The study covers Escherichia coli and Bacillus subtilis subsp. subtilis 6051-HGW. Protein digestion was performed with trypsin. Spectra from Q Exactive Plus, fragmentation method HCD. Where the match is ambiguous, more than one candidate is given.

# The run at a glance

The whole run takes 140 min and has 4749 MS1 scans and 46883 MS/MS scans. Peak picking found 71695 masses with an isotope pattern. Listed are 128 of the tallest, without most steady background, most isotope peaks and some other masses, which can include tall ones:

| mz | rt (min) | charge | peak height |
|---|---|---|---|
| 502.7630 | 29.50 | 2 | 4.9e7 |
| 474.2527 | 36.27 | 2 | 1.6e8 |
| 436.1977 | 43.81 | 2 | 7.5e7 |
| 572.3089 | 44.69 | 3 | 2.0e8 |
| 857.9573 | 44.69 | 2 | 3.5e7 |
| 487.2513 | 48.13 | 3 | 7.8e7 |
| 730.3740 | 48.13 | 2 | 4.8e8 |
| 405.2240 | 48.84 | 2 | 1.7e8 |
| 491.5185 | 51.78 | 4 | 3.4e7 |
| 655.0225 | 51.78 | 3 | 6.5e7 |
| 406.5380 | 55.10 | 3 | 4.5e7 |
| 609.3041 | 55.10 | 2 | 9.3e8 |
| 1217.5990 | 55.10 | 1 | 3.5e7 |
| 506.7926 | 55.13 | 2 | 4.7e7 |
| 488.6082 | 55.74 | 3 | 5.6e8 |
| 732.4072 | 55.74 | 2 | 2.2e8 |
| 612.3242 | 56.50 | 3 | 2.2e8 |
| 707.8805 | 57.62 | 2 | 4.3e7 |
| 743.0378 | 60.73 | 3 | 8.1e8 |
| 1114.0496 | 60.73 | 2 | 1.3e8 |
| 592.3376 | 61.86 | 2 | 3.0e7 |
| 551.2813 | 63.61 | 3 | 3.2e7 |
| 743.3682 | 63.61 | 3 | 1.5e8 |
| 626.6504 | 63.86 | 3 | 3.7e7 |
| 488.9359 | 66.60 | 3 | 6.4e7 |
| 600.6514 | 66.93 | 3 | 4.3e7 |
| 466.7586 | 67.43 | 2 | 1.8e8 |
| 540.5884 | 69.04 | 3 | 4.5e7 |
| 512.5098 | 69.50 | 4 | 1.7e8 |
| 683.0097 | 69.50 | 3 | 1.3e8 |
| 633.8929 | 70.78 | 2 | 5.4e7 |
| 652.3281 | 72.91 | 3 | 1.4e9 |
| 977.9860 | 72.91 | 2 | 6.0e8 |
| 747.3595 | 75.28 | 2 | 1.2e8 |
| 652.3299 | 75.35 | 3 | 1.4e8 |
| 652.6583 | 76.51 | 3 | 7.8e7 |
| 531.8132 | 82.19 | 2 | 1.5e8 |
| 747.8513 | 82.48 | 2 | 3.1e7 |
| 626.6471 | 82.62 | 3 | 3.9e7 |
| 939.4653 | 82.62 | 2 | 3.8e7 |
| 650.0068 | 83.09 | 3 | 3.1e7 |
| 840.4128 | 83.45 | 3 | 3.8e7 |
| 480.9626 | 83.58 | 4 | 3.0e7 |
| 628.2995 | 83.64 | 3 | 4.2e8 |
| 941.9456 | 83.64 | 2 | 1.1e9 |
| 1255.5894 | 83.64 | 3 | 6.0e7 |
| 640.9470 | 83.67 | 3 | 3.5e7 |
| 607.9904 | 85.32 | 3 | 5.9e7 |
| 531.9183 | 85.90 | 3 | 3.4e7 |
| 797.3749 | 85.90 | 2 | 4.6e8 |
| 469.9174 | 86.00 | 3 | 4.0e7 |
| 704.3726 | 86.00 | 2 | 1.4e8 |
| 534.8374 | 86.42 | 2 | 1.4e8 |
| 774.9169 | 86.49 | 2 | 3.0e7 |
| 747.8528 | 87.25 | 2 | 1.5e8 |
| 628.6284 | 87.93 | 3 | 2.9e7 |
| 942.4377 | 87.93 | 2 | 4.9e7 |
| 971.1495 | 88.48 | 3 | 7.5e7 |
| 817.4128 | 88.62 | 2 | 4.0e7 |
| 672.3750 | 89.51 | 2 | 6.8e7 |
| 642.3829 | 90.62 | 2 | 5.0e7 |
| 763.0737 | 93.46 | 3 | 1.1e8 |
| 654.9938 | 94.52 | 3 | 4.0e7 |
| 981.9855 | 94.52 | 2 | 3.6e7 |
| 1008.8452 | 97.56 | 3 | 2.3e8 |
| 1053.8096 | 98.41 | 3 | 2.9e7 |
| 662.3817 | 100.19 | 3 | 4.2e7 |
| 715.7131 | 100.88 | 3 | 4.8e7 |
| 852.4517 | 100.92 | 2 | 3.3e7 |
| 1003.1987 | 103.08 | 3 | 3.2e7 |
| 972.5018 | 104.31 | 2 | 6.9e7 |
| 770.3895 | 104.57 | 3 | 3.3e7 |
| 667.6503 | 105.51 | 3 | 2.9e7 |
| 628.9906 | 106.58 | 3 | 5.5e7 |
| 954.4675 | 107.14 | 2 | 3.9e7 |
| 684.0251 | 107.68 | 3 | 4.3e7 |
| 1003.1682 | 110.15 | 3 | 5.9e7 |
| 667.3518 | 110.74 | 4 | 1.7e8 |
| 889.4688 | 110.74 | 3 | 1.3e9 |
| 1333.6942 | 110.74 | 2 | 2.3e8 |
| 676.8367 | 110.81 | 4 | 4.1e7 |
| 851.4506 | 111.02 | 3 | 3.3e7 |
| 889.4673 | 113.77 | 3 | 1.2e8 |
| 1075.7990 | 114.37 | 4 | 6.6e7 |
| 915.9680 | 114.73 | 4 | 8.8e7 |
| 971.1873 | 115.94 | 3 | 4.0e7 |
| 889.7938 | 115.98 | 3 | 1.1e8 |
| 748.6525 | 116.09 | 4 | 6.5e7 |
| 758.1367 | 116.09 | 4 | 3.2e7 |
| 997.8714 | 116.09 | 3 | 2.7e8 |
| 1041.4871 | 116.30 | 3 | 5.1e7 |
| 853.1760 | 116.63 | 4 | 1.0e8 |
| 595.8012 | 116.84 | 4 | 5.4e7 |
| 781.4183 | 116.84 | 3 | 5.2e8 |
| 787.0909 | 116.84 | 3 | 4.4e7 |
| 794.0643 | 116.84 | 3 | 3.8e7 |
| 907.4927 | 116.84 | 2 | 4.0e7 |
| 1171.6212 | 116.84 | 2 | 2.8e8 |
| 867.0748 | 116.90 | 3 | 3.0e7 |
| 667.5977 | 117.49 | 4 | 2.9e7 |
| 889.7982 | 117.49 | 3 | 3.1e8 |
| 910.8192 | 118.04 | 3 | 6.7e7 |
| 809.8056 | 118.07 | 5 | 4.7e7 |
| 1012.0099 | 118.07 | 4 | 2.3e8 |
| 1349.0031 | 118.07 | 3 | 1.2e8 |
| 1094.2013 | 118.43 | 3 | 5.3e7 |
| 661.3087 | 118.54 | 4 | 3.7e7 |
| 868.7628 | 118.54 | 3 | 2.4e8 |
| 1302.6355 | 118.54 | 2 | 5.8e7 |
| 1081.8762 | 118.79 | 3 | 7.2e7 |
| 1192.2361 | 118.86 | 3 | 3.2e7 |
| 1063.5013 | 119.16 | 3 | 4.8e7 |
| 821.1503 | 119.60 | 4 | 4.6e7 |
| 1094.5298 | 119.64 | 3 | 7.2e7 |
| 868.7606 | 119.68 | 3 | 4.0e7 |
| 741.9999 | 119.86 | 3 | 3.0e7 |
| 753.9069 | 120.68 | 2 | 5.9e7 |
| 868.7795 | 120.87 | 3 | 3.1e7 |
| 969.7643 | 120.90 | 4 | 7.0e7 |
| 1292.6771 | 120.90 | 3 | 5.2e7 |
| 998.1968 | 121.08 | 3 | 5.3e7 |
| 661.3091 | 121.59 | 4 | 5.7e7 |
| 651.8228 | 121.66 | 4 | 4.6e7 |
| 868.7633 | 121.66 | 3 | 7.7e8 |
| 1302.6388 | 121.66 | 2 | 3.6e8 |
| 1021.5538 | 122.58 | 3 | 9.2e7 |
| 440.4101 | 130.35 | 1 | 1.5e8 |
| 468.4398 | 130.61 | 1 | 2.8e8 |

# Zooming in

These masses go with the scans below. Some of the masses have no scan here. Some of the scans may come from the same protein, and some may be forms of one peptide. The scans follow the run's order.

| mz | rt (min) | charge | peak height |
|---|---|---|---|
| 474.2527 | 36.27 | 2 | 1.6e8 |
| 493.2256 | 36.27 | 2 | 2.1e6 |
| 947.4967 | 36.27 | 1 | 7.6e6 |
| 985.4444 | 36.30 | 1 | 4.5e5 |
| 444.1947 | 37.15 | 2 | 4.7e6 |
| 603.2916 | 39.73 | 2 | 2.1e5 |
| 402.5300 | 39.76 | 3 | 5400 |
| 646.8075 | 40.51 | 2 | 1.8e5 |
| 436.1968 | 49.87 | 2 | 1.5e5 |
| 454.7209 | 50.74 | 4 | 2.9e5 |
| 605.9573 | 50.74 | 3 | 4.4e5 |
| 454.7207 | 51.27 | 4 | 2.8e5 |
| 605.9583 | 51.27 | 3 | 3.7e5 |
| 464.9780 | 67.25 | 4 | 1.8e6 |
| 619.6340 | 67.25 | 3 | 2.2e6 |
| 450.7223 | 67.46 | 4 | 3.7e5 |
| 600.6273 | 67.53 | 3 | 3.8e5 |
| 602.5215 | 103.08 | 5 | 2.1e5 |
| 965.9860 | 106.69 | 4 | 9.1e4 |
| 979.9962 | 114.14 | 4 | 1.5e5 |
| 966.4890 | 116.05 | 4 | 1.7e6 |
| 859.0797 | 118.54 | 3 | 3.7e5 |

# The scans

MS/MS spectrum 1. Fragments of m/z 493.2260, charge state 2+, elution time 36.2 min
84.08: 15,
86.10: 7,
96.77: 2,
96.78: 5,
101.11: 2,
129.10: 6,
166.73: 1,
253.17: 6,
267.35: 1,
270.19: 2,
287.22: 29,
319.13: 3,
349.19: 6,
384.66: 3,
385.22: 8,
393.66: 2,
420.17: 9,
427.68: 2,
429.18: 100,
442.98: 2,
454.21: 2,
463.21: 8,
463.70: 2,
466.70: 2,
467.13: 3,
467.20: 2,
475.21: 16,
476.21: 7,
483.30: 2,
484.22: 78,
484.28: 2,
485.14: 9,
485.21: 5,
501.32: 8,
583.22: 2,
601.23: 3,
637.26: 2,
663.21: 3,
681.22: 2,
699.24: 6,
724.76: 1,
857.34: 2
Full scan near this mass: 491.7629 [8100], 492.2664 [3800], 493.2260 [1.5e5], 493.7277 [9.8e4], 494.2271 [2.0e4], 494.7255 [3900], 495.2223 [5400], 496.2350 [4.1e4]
Proposed peptides:
- IRDVDMAK with a calcium ion in place of two protons (+37.947 Da); the site is not settled (prob. 90%)
Matched peaks:
84.08 → Imm-K-NH3
86.10 → Imm-L/I
101.11 → Imm-K
129.10 → y1-H2O
253.17 → b2-NH3
270.19 → b2
319.13 → b5++
349.19 → y3
384.66 → b6++
385.22 → b3
420.17 → b7++
427.68 → y7-H2O++
484.22 → precursor-H2O++
485.14 → y4-NH3
583.22 → y5-H2O
601.23 → y5
637.26 → b5
699.24 → y6-NH3

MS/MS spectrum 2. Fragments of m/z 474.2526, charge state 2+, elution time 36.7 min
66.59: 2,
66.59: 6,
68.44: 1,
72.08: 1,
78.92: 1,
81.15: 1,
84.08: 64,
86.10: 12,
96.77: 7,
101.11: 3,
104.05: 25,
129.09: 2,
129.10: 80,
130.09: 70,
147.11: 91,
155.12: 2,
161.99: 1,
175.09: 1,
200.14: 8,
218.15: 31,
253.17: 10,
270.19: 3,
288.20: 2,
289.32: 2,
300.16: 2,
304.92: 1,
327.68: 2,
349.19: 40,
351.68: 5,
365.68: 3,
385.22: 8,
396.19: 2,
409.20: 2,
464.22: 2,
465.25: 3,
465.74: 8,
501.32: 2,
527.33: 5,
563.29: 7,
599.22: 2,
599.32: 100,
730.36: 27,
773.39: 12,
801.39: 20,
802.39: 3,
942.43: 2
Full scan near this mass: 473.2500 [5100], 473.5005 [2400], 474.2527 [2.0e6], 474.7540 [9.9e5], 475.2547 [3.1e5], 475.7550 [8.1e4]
Relative to scan 1, the neutral mass is about 37.95 Da lighter. The peaks in common include that scan's b2, b3 and y3. Shifted by that mass, divided by the ion's charge: that scan's b5 to 599.32, b5++ to 300.16, b6++ to 365.68, y5 to 563.29.
Proposed peptides:
- IRDVDMAK (prob. 99%)
Matched peaks:
72.08 → Imm-V
84.08 → Imm-K-NH3
86.10 → Imm-L/I
101.11 → Imm-K
104.05 → Imm-M
129.10 → y1-H2O
130.09 → y1-NH3
147.11 → y1
200.14 → y2-H2O
218.15 → y2
253.17 → b2-NH3
270.19 → b2
300.16 → b5++
349.19 → y3
365.68 → b6++
385.22 → b3
409.20 → y7-NH3++
464.22 → y4
465.25 → precursor-H2O++
465.74 → precursor-NH3++
563.29 → y5
599.32 → b5
730.36 → b6
801.39 → b7

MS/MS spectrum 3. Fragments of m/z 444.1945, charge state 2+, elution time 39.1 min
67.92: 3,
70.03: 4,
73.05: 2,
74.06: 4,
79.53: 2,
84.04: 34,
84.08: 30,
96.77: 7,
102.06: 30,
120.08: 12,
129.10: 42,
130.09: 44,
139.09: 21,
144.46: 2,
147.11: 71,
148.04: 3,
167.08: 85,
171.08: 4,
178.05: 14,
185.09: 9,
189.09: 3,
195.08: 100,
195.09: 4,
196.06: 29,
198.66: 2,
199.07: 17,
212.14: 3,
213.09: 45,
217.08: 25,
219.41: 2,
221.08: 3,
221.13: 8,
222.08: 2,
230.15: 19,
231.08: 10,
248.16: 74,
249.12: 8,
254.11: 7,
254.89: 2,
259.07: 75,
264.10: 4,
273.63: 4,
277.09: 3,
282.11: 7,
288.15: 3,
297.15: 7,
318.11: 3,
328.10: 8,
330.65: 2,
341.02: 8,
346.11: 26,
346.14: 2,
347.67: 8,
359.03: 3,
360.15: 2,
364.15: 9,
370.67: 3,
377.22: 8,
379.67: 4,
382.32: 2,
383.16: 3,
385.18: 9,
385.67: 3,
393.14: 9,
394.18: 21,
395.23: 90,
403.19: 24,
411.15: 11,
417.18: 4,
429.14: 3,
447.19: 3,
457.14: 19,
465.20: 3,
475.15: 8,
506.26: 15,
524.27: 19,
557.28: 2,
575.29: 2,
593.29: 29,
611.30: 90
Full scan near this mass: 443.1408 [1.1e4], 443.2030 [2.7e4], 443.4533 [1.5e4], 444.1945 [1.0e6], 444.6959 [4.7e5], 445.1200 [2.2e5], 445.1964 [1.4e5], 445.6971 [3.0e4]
Proposed peptides:
- EM[Oxidation]SEFTK (prob. 99%)
Matched peaks:
74.06 → Imm-T
84.04 → Imm-E-H2O
84.08 → Imm-K-NH3
102.06 → a1
120.08 → Imm-F
129.10 → y1-H2O
130.09 → y1-NH3
147.11 → y1
189.09 → internal SE-CO
199.07 → internal SE-H2O
213.09 → b2-CH4SO
217.08 → internal SE
221.13 → internal FT-CO
230.15 → y2-H2O
248.16 → y2
249.12 → internal FT
259.07 → b2-H2O
277.09 → b2
297.15 → y5-H2O++
346.11 → b3-H2O
346.14 → internal SEF-H2O
347.67 → y6-CH4SO++
364.15 → internal SEF
370.67 → y6-H2O++
377.22 → y3-H2O
379.67 → y6++
395.23 → y3
465.20 → internal SEFT
475.15 → b4-H2O
506.26 → y4-H2O
524.27 → y4
593.29 → y5-H2O
611.30 → y5

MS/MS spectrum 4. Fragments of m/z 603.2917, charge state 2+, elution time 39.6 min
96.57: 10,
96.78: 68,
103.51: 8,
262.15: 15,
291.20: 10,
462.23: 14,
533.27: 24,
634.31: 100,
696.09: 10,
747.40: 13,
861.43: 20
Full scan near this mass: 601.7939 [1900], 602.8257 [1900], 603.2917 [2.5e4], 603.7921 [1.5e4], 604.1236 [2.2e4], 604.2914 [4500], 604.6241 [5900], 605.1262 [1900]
Proposed peptides:
- ASGENLTAAESR (prob. 99%)
Matched peaks:
262.15 → y2
462.23 → y4
533.27 → y5
634.31 → y6
747.40 → y7
861.43 → y8

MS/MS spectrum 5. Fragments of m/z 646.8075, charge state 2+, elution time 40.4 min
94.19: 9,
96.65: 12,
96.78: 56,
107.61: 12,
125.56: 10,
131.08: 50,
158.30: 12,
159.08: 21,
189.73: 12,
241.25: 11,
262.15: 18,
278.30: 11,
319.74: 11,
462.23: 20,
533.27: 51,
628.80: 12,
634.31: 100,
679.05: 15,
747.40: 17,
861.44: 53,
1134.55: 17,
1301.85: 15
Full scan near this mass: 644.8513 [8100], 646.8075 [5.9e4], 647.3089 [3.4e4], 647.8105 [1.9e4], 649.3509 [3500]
Compared with scan 4, this peptide measures about 87.03 Da heavier. The peaks in common include scan 4's y2, y4, y5, y6, y7 and y8.
Proposed peptides:
- SASGENLTAAESR (prob. 99%)
Matched peaks:
131.08 → a2
159.08 → b2
262.15 → y2
462.23 → y4
533.27 → y5
634.31 → y6
747.40 → y7
861.44 → y8
1134.55 → y11

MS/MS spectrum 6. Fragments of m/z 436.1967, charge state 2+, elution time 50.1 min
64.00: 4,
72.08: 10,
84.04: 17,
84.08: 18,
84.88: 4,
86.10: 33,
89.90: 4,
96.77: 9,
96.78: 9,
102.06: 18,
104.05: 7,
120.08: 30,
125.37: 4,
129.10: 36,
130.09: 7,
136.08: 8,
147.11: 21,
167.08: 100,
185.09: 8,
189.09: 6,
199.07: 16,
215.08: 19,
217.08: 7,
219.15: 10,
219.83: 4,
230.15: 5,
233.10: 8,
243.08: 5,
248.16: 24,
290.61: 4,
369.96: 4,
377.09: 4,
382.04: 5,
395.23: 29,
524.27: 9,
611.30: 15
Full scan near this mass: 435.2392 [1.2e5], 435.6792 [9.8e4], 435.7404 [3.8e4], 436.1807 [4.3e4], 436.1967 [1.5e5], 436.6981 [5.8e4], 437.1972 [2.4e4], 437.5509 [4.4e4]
Compared with scan 3, the neutral mass is about 16.00 Da lighter. Shared peaks include scan 3's y1, y2, y3, y4 and y5.
Proposed peptides:
- EMSEFTK (prob. 99%)
Matched peaks:
84.04 → Imm-E-H2O
84.08 → Imm-K-NH3
102.06 → a1
104.05 → Imm-M
120.08 → Imm-F
129.10 → y1-H2O
130.09 → y1-NH3
147.11 → y1
230.15 → y2-H2O
233.10 → a2
243.08 → b2-H2O
248.16 → y2
395.23 → y3
524.27 → y4
611.30 → y5

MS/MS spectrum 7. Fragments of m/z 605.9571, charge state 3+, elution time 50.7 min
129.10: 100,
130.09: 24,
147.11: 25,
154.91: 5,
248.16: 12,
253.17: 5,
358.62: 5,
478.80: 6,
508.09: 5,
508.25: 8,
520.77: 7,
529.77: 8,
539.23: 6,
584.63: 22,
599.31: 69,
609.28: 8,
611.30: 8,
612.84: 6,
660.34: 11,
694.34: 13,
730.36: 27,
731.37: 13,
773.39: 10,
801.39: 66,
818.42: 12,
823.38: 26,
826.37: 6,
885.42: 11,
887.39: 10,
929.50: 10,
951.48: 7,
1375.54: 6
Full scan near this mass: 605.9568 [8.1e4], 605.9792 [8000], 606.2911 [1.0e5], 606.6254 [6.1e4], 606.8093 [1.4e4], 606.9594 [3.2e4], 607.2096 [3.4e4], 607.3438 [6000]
Compared with scan 3, the neutral mass is about 928.48 Da heavier. The peaks in common include scan 3's y1, y2 and y5.
Proposed peptides:
- IRDVDMAKEM[Oxidation]SEFTK (prob. 99%)
Matched peaks:
129.10 → y1-H2O
130.09 → y1-NH3
147.11 → y1
248.16 → y2
253.17 → b2-NH3
508.25 → y8++
520.77 → b9-H2O++
529.77 → b9++
584.63 → precursor-CH4SO+++
599.31 → b5
609.28 → y10++
611.30 → y5
694.34 → y6-CH4SO
730.36 → b6
773.39 → a7
801.39 → b7
823.38 → y7-CH4SO
826.37 → b14-H2O++
887.39 → y7
929.50 → b8
951.48 → y8-CH4SO

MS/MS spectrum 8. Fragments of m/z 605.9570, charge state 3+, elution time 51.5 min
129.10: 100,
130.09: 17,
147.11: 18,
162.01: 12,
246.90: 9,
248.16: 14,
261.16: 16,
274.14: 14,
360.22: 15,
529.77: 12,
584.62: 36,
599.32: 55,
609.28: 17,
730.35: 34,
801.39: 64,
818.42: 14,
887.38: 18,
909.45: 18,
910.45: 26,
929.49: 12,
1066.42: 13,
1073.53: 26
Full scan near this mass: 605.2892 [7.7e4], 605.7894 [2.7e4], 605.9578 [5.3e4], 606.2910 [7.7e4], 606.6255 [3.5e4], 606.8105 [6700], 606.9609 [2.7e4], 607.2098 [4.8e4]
The same precursor as scan 7. Shared peaks include scan 7's b6, b7, b8, b9++, y1, y2, y7 and y10++.
Proposed peptides:
- IRDVDMAKEM[Oxidation]SEFTK (prob. 99%)
Matched peaks:
129.10 → y1-H2O
130.09 → y1-NH3
147.11 → y1
248.16 → y2
529.77 → b9++
584.62 → precursor-CH4SO+++
599.32 → b5
609.28 → y10++
730.35 → b6
801.39 → b7
887.38 → y7
929.49 → b8

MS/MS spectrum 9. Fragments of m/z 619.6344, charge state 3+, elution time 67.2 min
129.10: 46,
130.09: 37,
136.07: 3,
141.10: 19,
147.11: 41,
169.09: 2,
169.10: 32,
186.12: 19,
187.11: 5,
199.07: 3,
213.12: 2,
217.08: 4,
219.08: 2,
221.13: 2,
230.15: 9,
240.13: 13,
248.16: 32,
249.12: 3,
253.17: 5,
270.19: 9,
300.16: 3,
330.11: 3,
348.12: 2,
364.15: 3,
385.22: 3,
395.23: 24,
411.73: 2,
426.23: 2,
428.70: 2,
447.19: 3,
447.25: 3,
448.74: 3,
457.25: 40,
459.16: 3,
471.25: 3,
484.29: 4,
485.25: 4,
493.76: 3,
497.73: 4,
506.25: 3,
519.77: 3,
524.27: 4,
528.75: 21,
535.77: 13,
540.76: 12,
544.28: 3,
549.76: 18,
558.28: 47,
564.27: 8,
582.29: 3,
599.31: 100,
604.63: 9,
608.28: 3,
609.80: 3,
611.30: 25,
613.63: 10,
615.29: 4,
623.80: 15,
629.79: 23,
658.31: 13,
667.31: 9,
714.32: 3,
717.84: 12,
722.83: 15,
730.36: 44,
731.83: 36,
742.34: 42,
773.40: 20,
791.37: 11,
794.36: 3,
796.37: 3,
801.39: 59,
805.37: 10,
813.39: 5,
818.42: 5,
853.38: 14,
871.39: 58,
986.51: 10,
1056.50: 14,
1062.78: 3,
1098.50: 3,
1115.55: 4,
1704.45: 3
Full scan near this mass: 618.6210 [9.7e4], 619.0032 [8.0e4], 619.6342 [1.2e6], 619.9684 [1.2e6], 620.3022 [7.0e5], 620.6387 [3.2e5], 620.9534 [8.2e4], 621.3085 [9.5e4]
Relative to scan 7, this peptide measures about 41.03 Da heavier. Shared peaks include that scan's b5, b6, b7, y1, y2 and y5. Moved by the same mass, divided by the ion's charge: scan 7's y10++ to 629.79.
Proposed peptides:
- IRDVDMAK[Carbamidomethyl]EMSEFTK (prob. 90%)
Matched peaks:
129.10 → y1-H2O
130.09 → y1-NH3
147.11 → y1
199.07 → internal SE-H2O
217.08 → internal SE
219.08 → internal MS
221.13 → internal FT-CO
230.15 → y2-H2O
248.16 → y2
249.12 → internal FT
253.17 → b2-NH3
270.19 → b2
300.16 → b5++
348.12 → internal EMS
364.15 → internal SEF
385.22 → b3
395.23 → y3
484.29 → b4
485.25 → b8-NH3++
493.76 → b8++
524.27 → y4
528.75 → y8++
549.76 → b9-NH3++
558.28 → b9++
564.27 → y9++
582.29 → b5-NH3
599.31 → b5
611.30 → y5
613.63 → precursor-H2O+++
615.29 → b10-NH3++
623.80 → b10++
629.79 → y10++
658.31 → b11-H2O++
667.31 → b11++
722.83 → b12-H2O++
730.36 → b6
731.83 → b12++
742.34 → y6
773.40 → a7
794.36 → y13++
796.37 → b13-H2O++
801.39 → b7
805.37 → b13++
853.38 → y7-H2O
871.39 → y7
986.51 → b8
1056.50 → y8
1115.55 → b9

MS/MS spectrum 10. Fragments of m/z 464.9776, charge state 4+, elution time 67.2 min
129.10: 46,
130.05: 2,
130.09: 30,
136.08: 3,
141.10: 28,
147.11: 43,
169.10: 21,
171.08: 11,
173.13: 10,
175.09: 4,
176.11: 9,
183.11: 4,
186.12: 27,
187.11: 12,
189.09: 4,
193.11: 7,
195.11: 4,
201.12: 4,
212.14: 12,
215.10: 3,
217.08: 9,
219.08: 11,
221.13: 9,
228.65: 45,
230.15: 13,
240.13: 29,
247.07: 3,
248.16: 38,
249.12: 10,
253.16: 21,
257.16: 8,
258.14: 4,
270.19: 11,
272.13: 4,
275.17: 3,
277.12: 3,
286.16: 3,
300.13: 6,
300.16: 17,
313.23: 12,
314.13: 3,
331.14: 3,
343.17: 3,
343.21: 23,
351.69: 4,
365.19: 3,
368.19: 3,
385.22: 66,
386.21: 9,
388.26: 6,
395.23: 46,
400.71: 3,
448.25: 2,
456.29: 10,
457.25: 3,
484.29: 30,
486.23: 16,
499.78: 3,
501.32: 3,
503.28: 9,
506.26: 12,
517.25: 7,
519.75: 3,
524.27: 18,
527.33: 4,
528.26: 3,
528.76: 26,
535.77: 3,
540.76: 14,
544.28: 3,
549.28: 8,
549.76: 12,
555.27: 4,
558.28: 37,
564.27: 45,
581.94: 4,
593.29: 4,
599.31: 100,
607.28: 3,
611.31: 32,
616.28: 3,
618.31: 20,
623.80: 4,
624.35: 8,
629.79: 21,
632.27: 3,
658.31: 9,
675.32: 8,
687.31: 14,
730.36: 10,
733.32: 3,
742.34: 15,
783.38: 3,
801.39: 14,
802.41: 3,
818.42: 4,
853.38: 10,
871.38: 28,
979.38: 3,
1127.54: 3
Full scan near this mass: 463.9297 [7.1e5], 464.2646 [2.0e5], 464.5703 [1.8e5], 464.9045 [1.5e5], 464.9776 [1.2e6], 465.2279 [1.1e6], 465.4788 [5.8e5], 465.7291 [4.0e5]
Same neutral mass as scan 9, in a different charge state and at about the same time. Shared peaks include that scan's y3, y4, y5, y6, y7, y8++, y9++ and y10++.
Proposed peptides:
- IRDVDMAK[Carbamidomethyl]EMSEFTK (prob. 90%)
Matched peaks:
129.10 → y1-H2O
130.09 → y1-NH3
147.11 → y1
187.11 → internal DV-CO
189.09 → internal SE-CO
193.11 → b3++
215.10 → internal DV
217.08 → internal SE
219.08 → internal MS
221.13 → internal FT-CO
230.15 → y2-H2O
247.07 → internal DM
248.16 → y2
249.12 → internal FT
253.16 → b2-NH3
257.16 → internal AK[Carbamidomethyl]
270.19 → b2
272.13 → internal RD
277.12 → internal EF
300.16 → b5++
368.19 → b3-NH3
385.22 → b3
395.23 → y3
456.29 → a4
484.29 → b4
486.23 → internal RDVD
506.26 → y4-H2O
517.25 → internal MAK[Carbamidomethyl]E
519.75 → y8-H2O++
524.27 → y4
528.76 → y8++
549.28 → b9-H2O++
549.76 → b9-NH3++
555.27 → y9-H2O++
558.28 → b9++
564.27 → y9++
581.94 → y14+++
593.29 → y5-H2O
599.31 → b5
611.31 → y5
623.80 → b10++
629.79 → y10++
658.31 → b11-H2O++
687.31 → y11++
730.36 → b6
742.34 → y6
783.38 → b7-H2O
801.39 → b7
853.38 → y7-H2O
871.38 → y7
1127.54 → y9

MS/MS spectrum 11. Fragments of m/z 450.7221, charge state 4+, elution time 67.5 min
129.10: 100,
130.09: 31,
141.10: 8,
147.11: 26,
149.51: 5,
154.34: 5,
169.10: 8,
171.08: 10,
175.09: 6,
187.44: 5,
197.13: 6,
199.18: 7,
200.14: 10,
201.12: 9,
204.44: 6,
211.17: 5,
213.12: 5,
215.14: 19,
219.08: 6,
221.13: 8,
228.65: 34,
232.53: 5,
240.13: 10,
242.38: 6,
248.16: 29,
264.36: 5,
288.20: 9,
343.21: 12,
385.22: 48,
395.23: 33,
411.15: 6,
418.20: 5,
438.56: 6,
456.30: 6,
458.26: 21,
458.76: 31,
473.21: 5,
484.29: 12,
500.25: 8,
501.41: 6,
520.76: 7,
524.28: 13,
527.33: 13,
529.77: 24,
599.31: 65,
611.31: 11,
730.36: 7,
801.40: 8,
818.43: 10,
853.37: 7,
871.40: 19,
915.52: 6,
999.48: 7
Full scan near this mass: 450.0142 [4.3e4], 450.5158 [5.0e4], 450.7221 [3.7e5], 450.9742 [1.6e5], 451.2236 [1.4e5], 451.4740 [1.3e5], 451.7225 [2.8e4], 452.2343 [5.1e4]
Relative to scan 10, this peptide measures about 57.02 Da lighter. The peaks in common include that scan's b6, b7, y1, y2, y3, y4, y5 and y7. Shifted by that mass, divided by the ion's charge: scan 10's b9++ to 529.77, y8++ to 500.25.
Proposed peptides:
- IRDVDMAKEMSEFTK (prob. 99%)
Matched peaks:
129.10 → y1-H2O
130.09 → y1-NH3
147.11 → y1
200.14 → internal AK
219.08 → internal MS
248.16 → y2
385.22 → b3
395.23 → y3
484.29 → b4
500.25 → y8++
520.76 → b9-H2O++
524.28 → y4
529.77 → b9++
599.31 → b5
611.31 → y5
730.36 → b6
801.40 → b7
853.37 → y7-H2O
871.40 → y7
999.48 → y8

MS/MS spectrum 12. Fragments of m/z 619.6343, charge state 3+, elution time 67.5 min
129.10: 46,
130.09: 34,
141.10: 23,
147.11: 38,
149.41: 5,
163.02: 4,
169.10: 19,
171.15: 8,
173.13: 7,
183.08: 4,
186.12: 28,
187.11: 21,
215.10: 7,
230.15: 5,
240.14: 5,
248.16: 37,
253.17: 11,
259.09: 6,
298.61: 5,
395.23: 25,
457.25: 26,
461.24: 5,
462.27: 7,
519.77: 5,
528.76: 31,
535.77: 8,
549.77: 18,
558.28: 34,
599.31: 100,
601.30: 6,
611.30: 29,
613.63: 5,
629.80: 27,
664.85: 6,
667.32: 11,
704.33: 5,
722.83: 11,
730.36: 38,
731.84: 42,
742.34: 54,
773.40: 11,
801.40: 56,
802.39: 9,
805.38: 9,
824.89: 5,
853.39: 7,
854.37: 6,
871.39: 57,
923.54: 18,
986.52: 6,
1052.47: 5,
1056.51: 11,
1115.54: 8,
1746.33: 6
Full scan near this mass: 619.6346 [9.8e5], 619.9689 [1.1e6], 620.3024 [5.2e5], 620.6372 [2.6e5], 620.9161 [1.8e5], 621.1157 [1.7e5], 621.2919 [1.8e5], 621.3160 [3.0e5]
The same neutral mass as scan 10, at another charge and at about the same time. Shared peaks include that scan's y1, y2, y3, y5, y6, y7, y8++ and y10++.
Proposed peptides:
- IRDVDMAK[Carbamidomethyl]EMSEFTK (prob. 90%)
Matched peaks:
129.10 → y1-H2O
130.09 → y1-NH3
147.11 → y1
187.11 → internal DV-CO
215.10 → internal DV
230.15 → y2-H2O
248.16 → y2
253.17 → b2-NH3
395.23 → y3
528.76 → y8++
549.77 → b9-NH3++
558.28 → b9++
599.31 → b5
611.30 → y5
613.63 → precursor-H2O+++
629.80 → y10++
667.32 → b11++
722.83 → b12-H2O++
730.36 → b6
731.84 → b12++
742.34 → y6
773.40 → a7
801.40 → b7
805.38 → b13++
853.39 → y7-H2O
854.37 → y7-NH3
871.39 → y7
986.52 → b8
1056.51 → y8
1115.54 → b9

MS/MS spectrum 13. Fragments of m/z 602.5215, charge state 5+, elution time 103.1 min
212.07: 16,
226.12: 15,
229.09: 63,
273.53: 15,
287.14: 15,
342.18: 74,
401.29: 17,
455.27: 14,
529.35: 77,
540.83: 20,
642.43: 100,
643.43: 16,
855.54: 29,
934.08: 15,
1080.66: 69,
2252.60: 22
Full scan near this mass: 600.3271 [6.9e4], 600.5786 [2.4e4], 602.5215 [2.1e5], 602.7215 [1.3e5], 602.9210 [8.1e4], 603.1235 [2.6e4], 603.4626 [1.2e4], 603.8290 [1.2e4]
Proposed peptides:
- NNILSQASQAM[Oxidation]LAQANQQPQNVLQLLR as its M+1 isotope (prob. 90%)
Matched peaks:
212.07 → b2-NH3
226.12 → internal QP
229.09 → b2
287.14 → internal SQA
342.18 → b3
401.29 → y3
455.27 → b4
529.35 → y4
540.83 → y9++
642.43 → y5
855.54 → y7
1080.66 → y9

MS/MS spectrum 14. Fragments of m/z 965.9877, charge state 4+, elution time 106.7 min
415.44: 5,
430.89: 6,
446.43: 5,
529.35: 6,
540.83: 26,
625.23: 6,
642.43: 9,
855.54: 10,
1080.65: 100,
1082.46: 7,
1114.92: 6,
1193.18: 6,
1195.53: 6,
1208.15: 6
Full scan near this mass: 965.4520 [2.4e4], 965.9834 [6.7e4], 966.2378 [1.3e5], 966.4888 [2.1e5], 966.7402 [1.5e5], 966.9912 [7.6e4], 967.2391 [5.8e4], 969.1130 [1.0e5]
Proposed peptides:
- EM[Oxidation]SEFTKNNILSQASQAMLAQAN[Deamidated]QQPQNVLQLLR (prob. 15%)
- EM[Oxidation]SEFTKN[Deamidated]NILSQASQAMLAQANQQPQNVLQLLR (prob. 10%)
- EM[Oxidation]SEFTKNN[Deamidated]ILSQASQAMLAQANQQPQNVLQLLR (prob. 10%)
Matched peaks (top candidate):
529.35 → y4
540.83 → y9++
642.43 → y5
855.54 → y7
1080.65 → y9

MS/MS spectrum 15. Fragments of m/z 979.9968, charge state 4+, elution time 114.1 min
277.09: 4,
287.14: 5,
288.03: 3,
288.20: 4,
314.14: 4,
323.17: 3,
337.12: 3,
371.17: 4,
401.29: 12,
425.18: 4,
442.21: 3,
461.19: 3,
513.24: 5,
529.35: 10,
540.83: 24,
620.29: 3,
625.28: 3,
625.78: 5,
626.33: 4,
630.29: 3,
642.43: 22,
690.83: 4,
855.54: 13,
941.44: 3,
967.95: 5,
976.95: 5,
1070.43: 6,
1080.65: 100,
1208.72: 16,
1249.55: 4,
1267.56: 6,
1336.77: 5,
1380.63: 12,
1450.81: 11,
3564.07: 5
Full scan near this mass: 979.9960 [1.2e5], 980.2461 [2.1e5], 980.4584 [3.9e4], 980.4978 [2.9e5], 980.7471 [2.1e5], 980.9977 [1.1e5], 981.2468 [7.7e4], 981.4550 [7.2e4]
Proposed peptides:
- EM[Oxidation]SEFTK[Carbamidomethyl]NNILSQASQAMLAQANQQPQNVLQLLR (prob. 35%)
Matched peaks:
277.09 → b2
287.14 → internal SQA
288.20 → y2
314.14 → internal QAN
371.17 → internal NQQ
401.29 → y3
442.21 → internal QANQ
529.35 → y4
540.83 → y9++
625.28 → b10-H2O++
642.43 → y5
690.83 → b11++
855.54 → y7
941.44 → b16++
967.95 → b17-H2O++
976.95 → b17++
1080.65 → y9
1208.72 → y10
1249.55 → b10-H2O
1267.56 → b10
1336.77 → y11
1380.63 → b11
1450.81 → y12

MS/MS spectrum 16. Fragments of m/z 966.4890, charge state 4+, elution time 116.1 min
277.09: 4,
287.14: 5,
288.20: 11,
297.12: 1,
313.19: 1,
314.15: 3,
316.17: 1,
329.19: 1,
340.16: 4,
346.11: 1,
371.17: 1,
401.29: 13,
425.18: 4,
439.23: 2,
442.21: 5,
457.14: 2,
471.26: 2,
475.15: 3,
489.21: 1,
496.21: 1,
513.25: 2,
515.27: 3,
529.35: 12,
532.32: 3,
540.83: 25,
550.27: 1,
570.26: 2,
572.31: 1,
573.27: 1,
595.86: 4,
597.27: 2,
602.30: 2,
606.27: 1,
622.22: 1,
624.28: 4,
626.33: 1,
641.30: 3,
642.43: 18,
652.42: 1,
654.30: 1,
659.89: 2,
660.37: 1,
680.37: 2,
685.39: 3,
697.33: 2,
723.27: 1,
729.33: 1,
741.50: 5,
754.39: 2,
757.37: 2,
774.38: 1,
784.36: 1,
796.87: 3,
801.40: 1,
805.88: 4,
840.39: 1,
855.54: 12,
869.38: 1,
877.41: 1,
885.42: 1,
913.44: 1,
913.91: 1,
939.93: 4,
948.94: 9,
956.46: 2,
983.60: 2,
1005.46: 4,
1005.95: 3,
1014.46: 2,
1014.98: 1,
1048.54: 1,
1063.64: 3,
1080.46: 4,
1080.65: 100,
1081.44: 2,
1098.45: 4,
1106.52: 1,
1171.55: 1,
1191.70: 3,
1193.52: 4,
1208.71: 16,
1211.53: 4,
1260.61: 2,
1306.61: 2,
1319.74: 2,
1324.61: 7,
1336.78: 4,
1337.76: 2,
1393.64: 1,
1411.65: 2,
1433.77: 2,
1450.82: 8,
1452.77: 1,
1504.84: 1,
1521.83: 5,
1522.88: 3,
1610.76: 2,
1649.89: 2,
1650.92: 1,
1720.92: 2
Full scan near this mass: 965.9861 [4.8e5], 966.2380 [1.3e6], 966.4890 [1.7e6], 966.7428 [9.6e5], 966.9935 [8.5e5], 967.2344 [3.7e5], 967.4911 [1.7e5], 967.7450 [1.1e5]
Proposed peptides:
- EM[Oxidation]SEFTKN[Deamidated]NILSQASQAMLAQANQQPQNVLQLLR as its M+2 isotope (prob. 45%)
- EM[Oxidation]SEFTKNN[Deamidated]ILSQASQAMLAQANQQPQNVLQLLR as its M+2 isotope (prob. 45%)
Matched peaks (top candidate):
277.09 → b2
287.14 → internal SQA
288.20 → y2
313.19 → internal LAQ
314.15 → internal QAN
316.17 → internal AML
329.19 → internal LSQ
340.16 → internal PQN
346.11 → b3-H2O
401.29 → y3
439.23 → internal PQNV
442.21 → internal QANQ
471.26 → internal KN[Deamidated]NI
475.15 → b4-H2O
529.35 → y4
532.32 → y9-NH3++
540.83 → y9++
597.27 → b10-H2O++
606.27 → b10++
622.22 → b5-H2O
642.43 → y5
654.30 → b11-NH3++
660.37 → y11-NH3++
680.37 → internal PQNVLQ
697.33 → b12-H2O++
723.27 → b6-H2O
741.50 → y6
796.87 → b14-H2O++
805.88 → b14++
840.39 → b15-H2O++
855.54 → y7
869.38 → b7
939.93 → b17-H2O++
948.94 → b17++
983.60 → y8
1005.46 → b18-H2O++
1005.95 → b18-NH3++
1014.46 → b18++
1063.64 → y9-NH3
1080.65 → y9
1098.45 → b9
1106.52 → b20++
1191.70 → y10-NH3
1193.52 → b10-H2O
1208.71 → y10
1211.53 → b10
1260.61 → b11-CH4SO
1306.61 → b11-H2O
1319.74 → y11-NH3
1324.61 → b11
1336.78 → y11
1393.64 → b12-H2O
1411.65 → b12
1433.77 → y12-NH3
1450.82 → y12
1504.84 → y13-NH3
1521.83 → y13
1610.76 → b14
1649.89 → y14
1720.92 → y15

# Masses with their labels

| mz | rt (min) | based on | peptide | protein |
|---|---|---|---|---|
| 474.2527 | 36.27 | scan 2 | IRDVDMAK | hag (or a close relative) |
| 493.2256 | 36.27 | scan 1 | IRDVDMAK and a calcium ion in place of two protons (+37.947 Da), position not fixed by the fragments | hag (or a close relative) |
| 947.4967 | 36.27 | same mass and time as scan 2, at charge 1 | IRDVDMAK | hag (or a close relative) |
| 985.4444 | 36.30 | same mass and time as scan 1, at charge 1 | IRDVDMAK with a calcium ion in place of two protons (+37.947 Da); the site is not settled | hag (or a close relative) |
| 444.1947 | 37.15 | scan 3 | EM[Oxidation]SEFTK | hag (or a close relative) |
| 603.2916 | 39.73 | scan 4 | ASGENLTAAESR | hag |
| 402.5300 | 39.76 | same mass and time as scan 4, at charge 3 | ASGENLTAAESR | hag |
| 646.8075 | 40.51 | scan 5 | SASGENLTAAESR | hag |
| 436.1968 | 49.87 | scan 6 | EMSEFTK | hag (or a close relative) |
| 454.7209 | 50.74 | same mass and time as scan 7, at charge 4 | IRDVDMAKEM[Oxidation]SEFTK | hag (or a close relative) |
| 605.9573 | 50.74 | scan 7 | IRDVDMAKEM[Oxidation]SEFTK | hag (or a close relative) |
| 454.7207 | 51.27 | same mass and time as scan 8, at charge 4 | IRDVDMAKEM[Oxidation]SEFTK | hag (or a close relative) |
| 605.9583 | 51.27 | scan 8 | IRDVDMAKEM[Oxidation]SEFTK | hag (or a close relative) |
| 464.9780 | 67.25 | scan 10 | IRDVDMAK[Carbamidomethyl]EMSEFTK | hag (or a close relative) |
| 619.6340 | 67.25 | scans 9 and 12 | IRDVDMAK[Carbamidomethyl]EMSEFTK | hag (or a close relative) |
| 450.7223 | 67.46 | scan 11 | IRDVDMAKEMSEFTK | hag (or a close relative) |
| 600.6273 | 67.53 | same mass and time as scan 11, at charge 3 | IRDVDMAKEMSEFTK | hag (or a close relative) |
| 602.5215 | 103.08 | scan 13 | NNILSQASQAM[Oxidation]LAQANQQPQNVLQLLR as its M+1 isotope | hag |
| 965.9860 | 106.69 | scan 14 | EM[Oxidation]SEFTKNNILSQASQAMLAQAN[Deamidated]QQPQNVLQLLR (only a guess) | hag, if the peptide is right |
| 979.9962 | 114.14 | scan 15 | EM[Oxidation]SEFTK[Carbamidomethyl]NNILSQASQAMLAQANQQPQNVLQLLR (only a guess) | hag, if the peptide is right |
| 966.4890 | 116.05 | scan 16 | EM[Oxidation]SEFTKN[Deamidated]NILSQASQAMLAQANQQPQNVLQLLR as its M+2 isotope (uncertain) | hag |
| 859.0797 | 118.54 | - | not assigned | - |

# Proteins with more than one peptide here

- Scans 1, 2, 3, 4, 5, 6, 7, 8, 9, 10, 11, 12, 13 and 16: 7 peptides of Flagellin (hag, P02968). These scans cover residues 250-304 of its 304 residues. 3 of the peptides could also come from a close relative. Scans 14 and 15 may belong here too.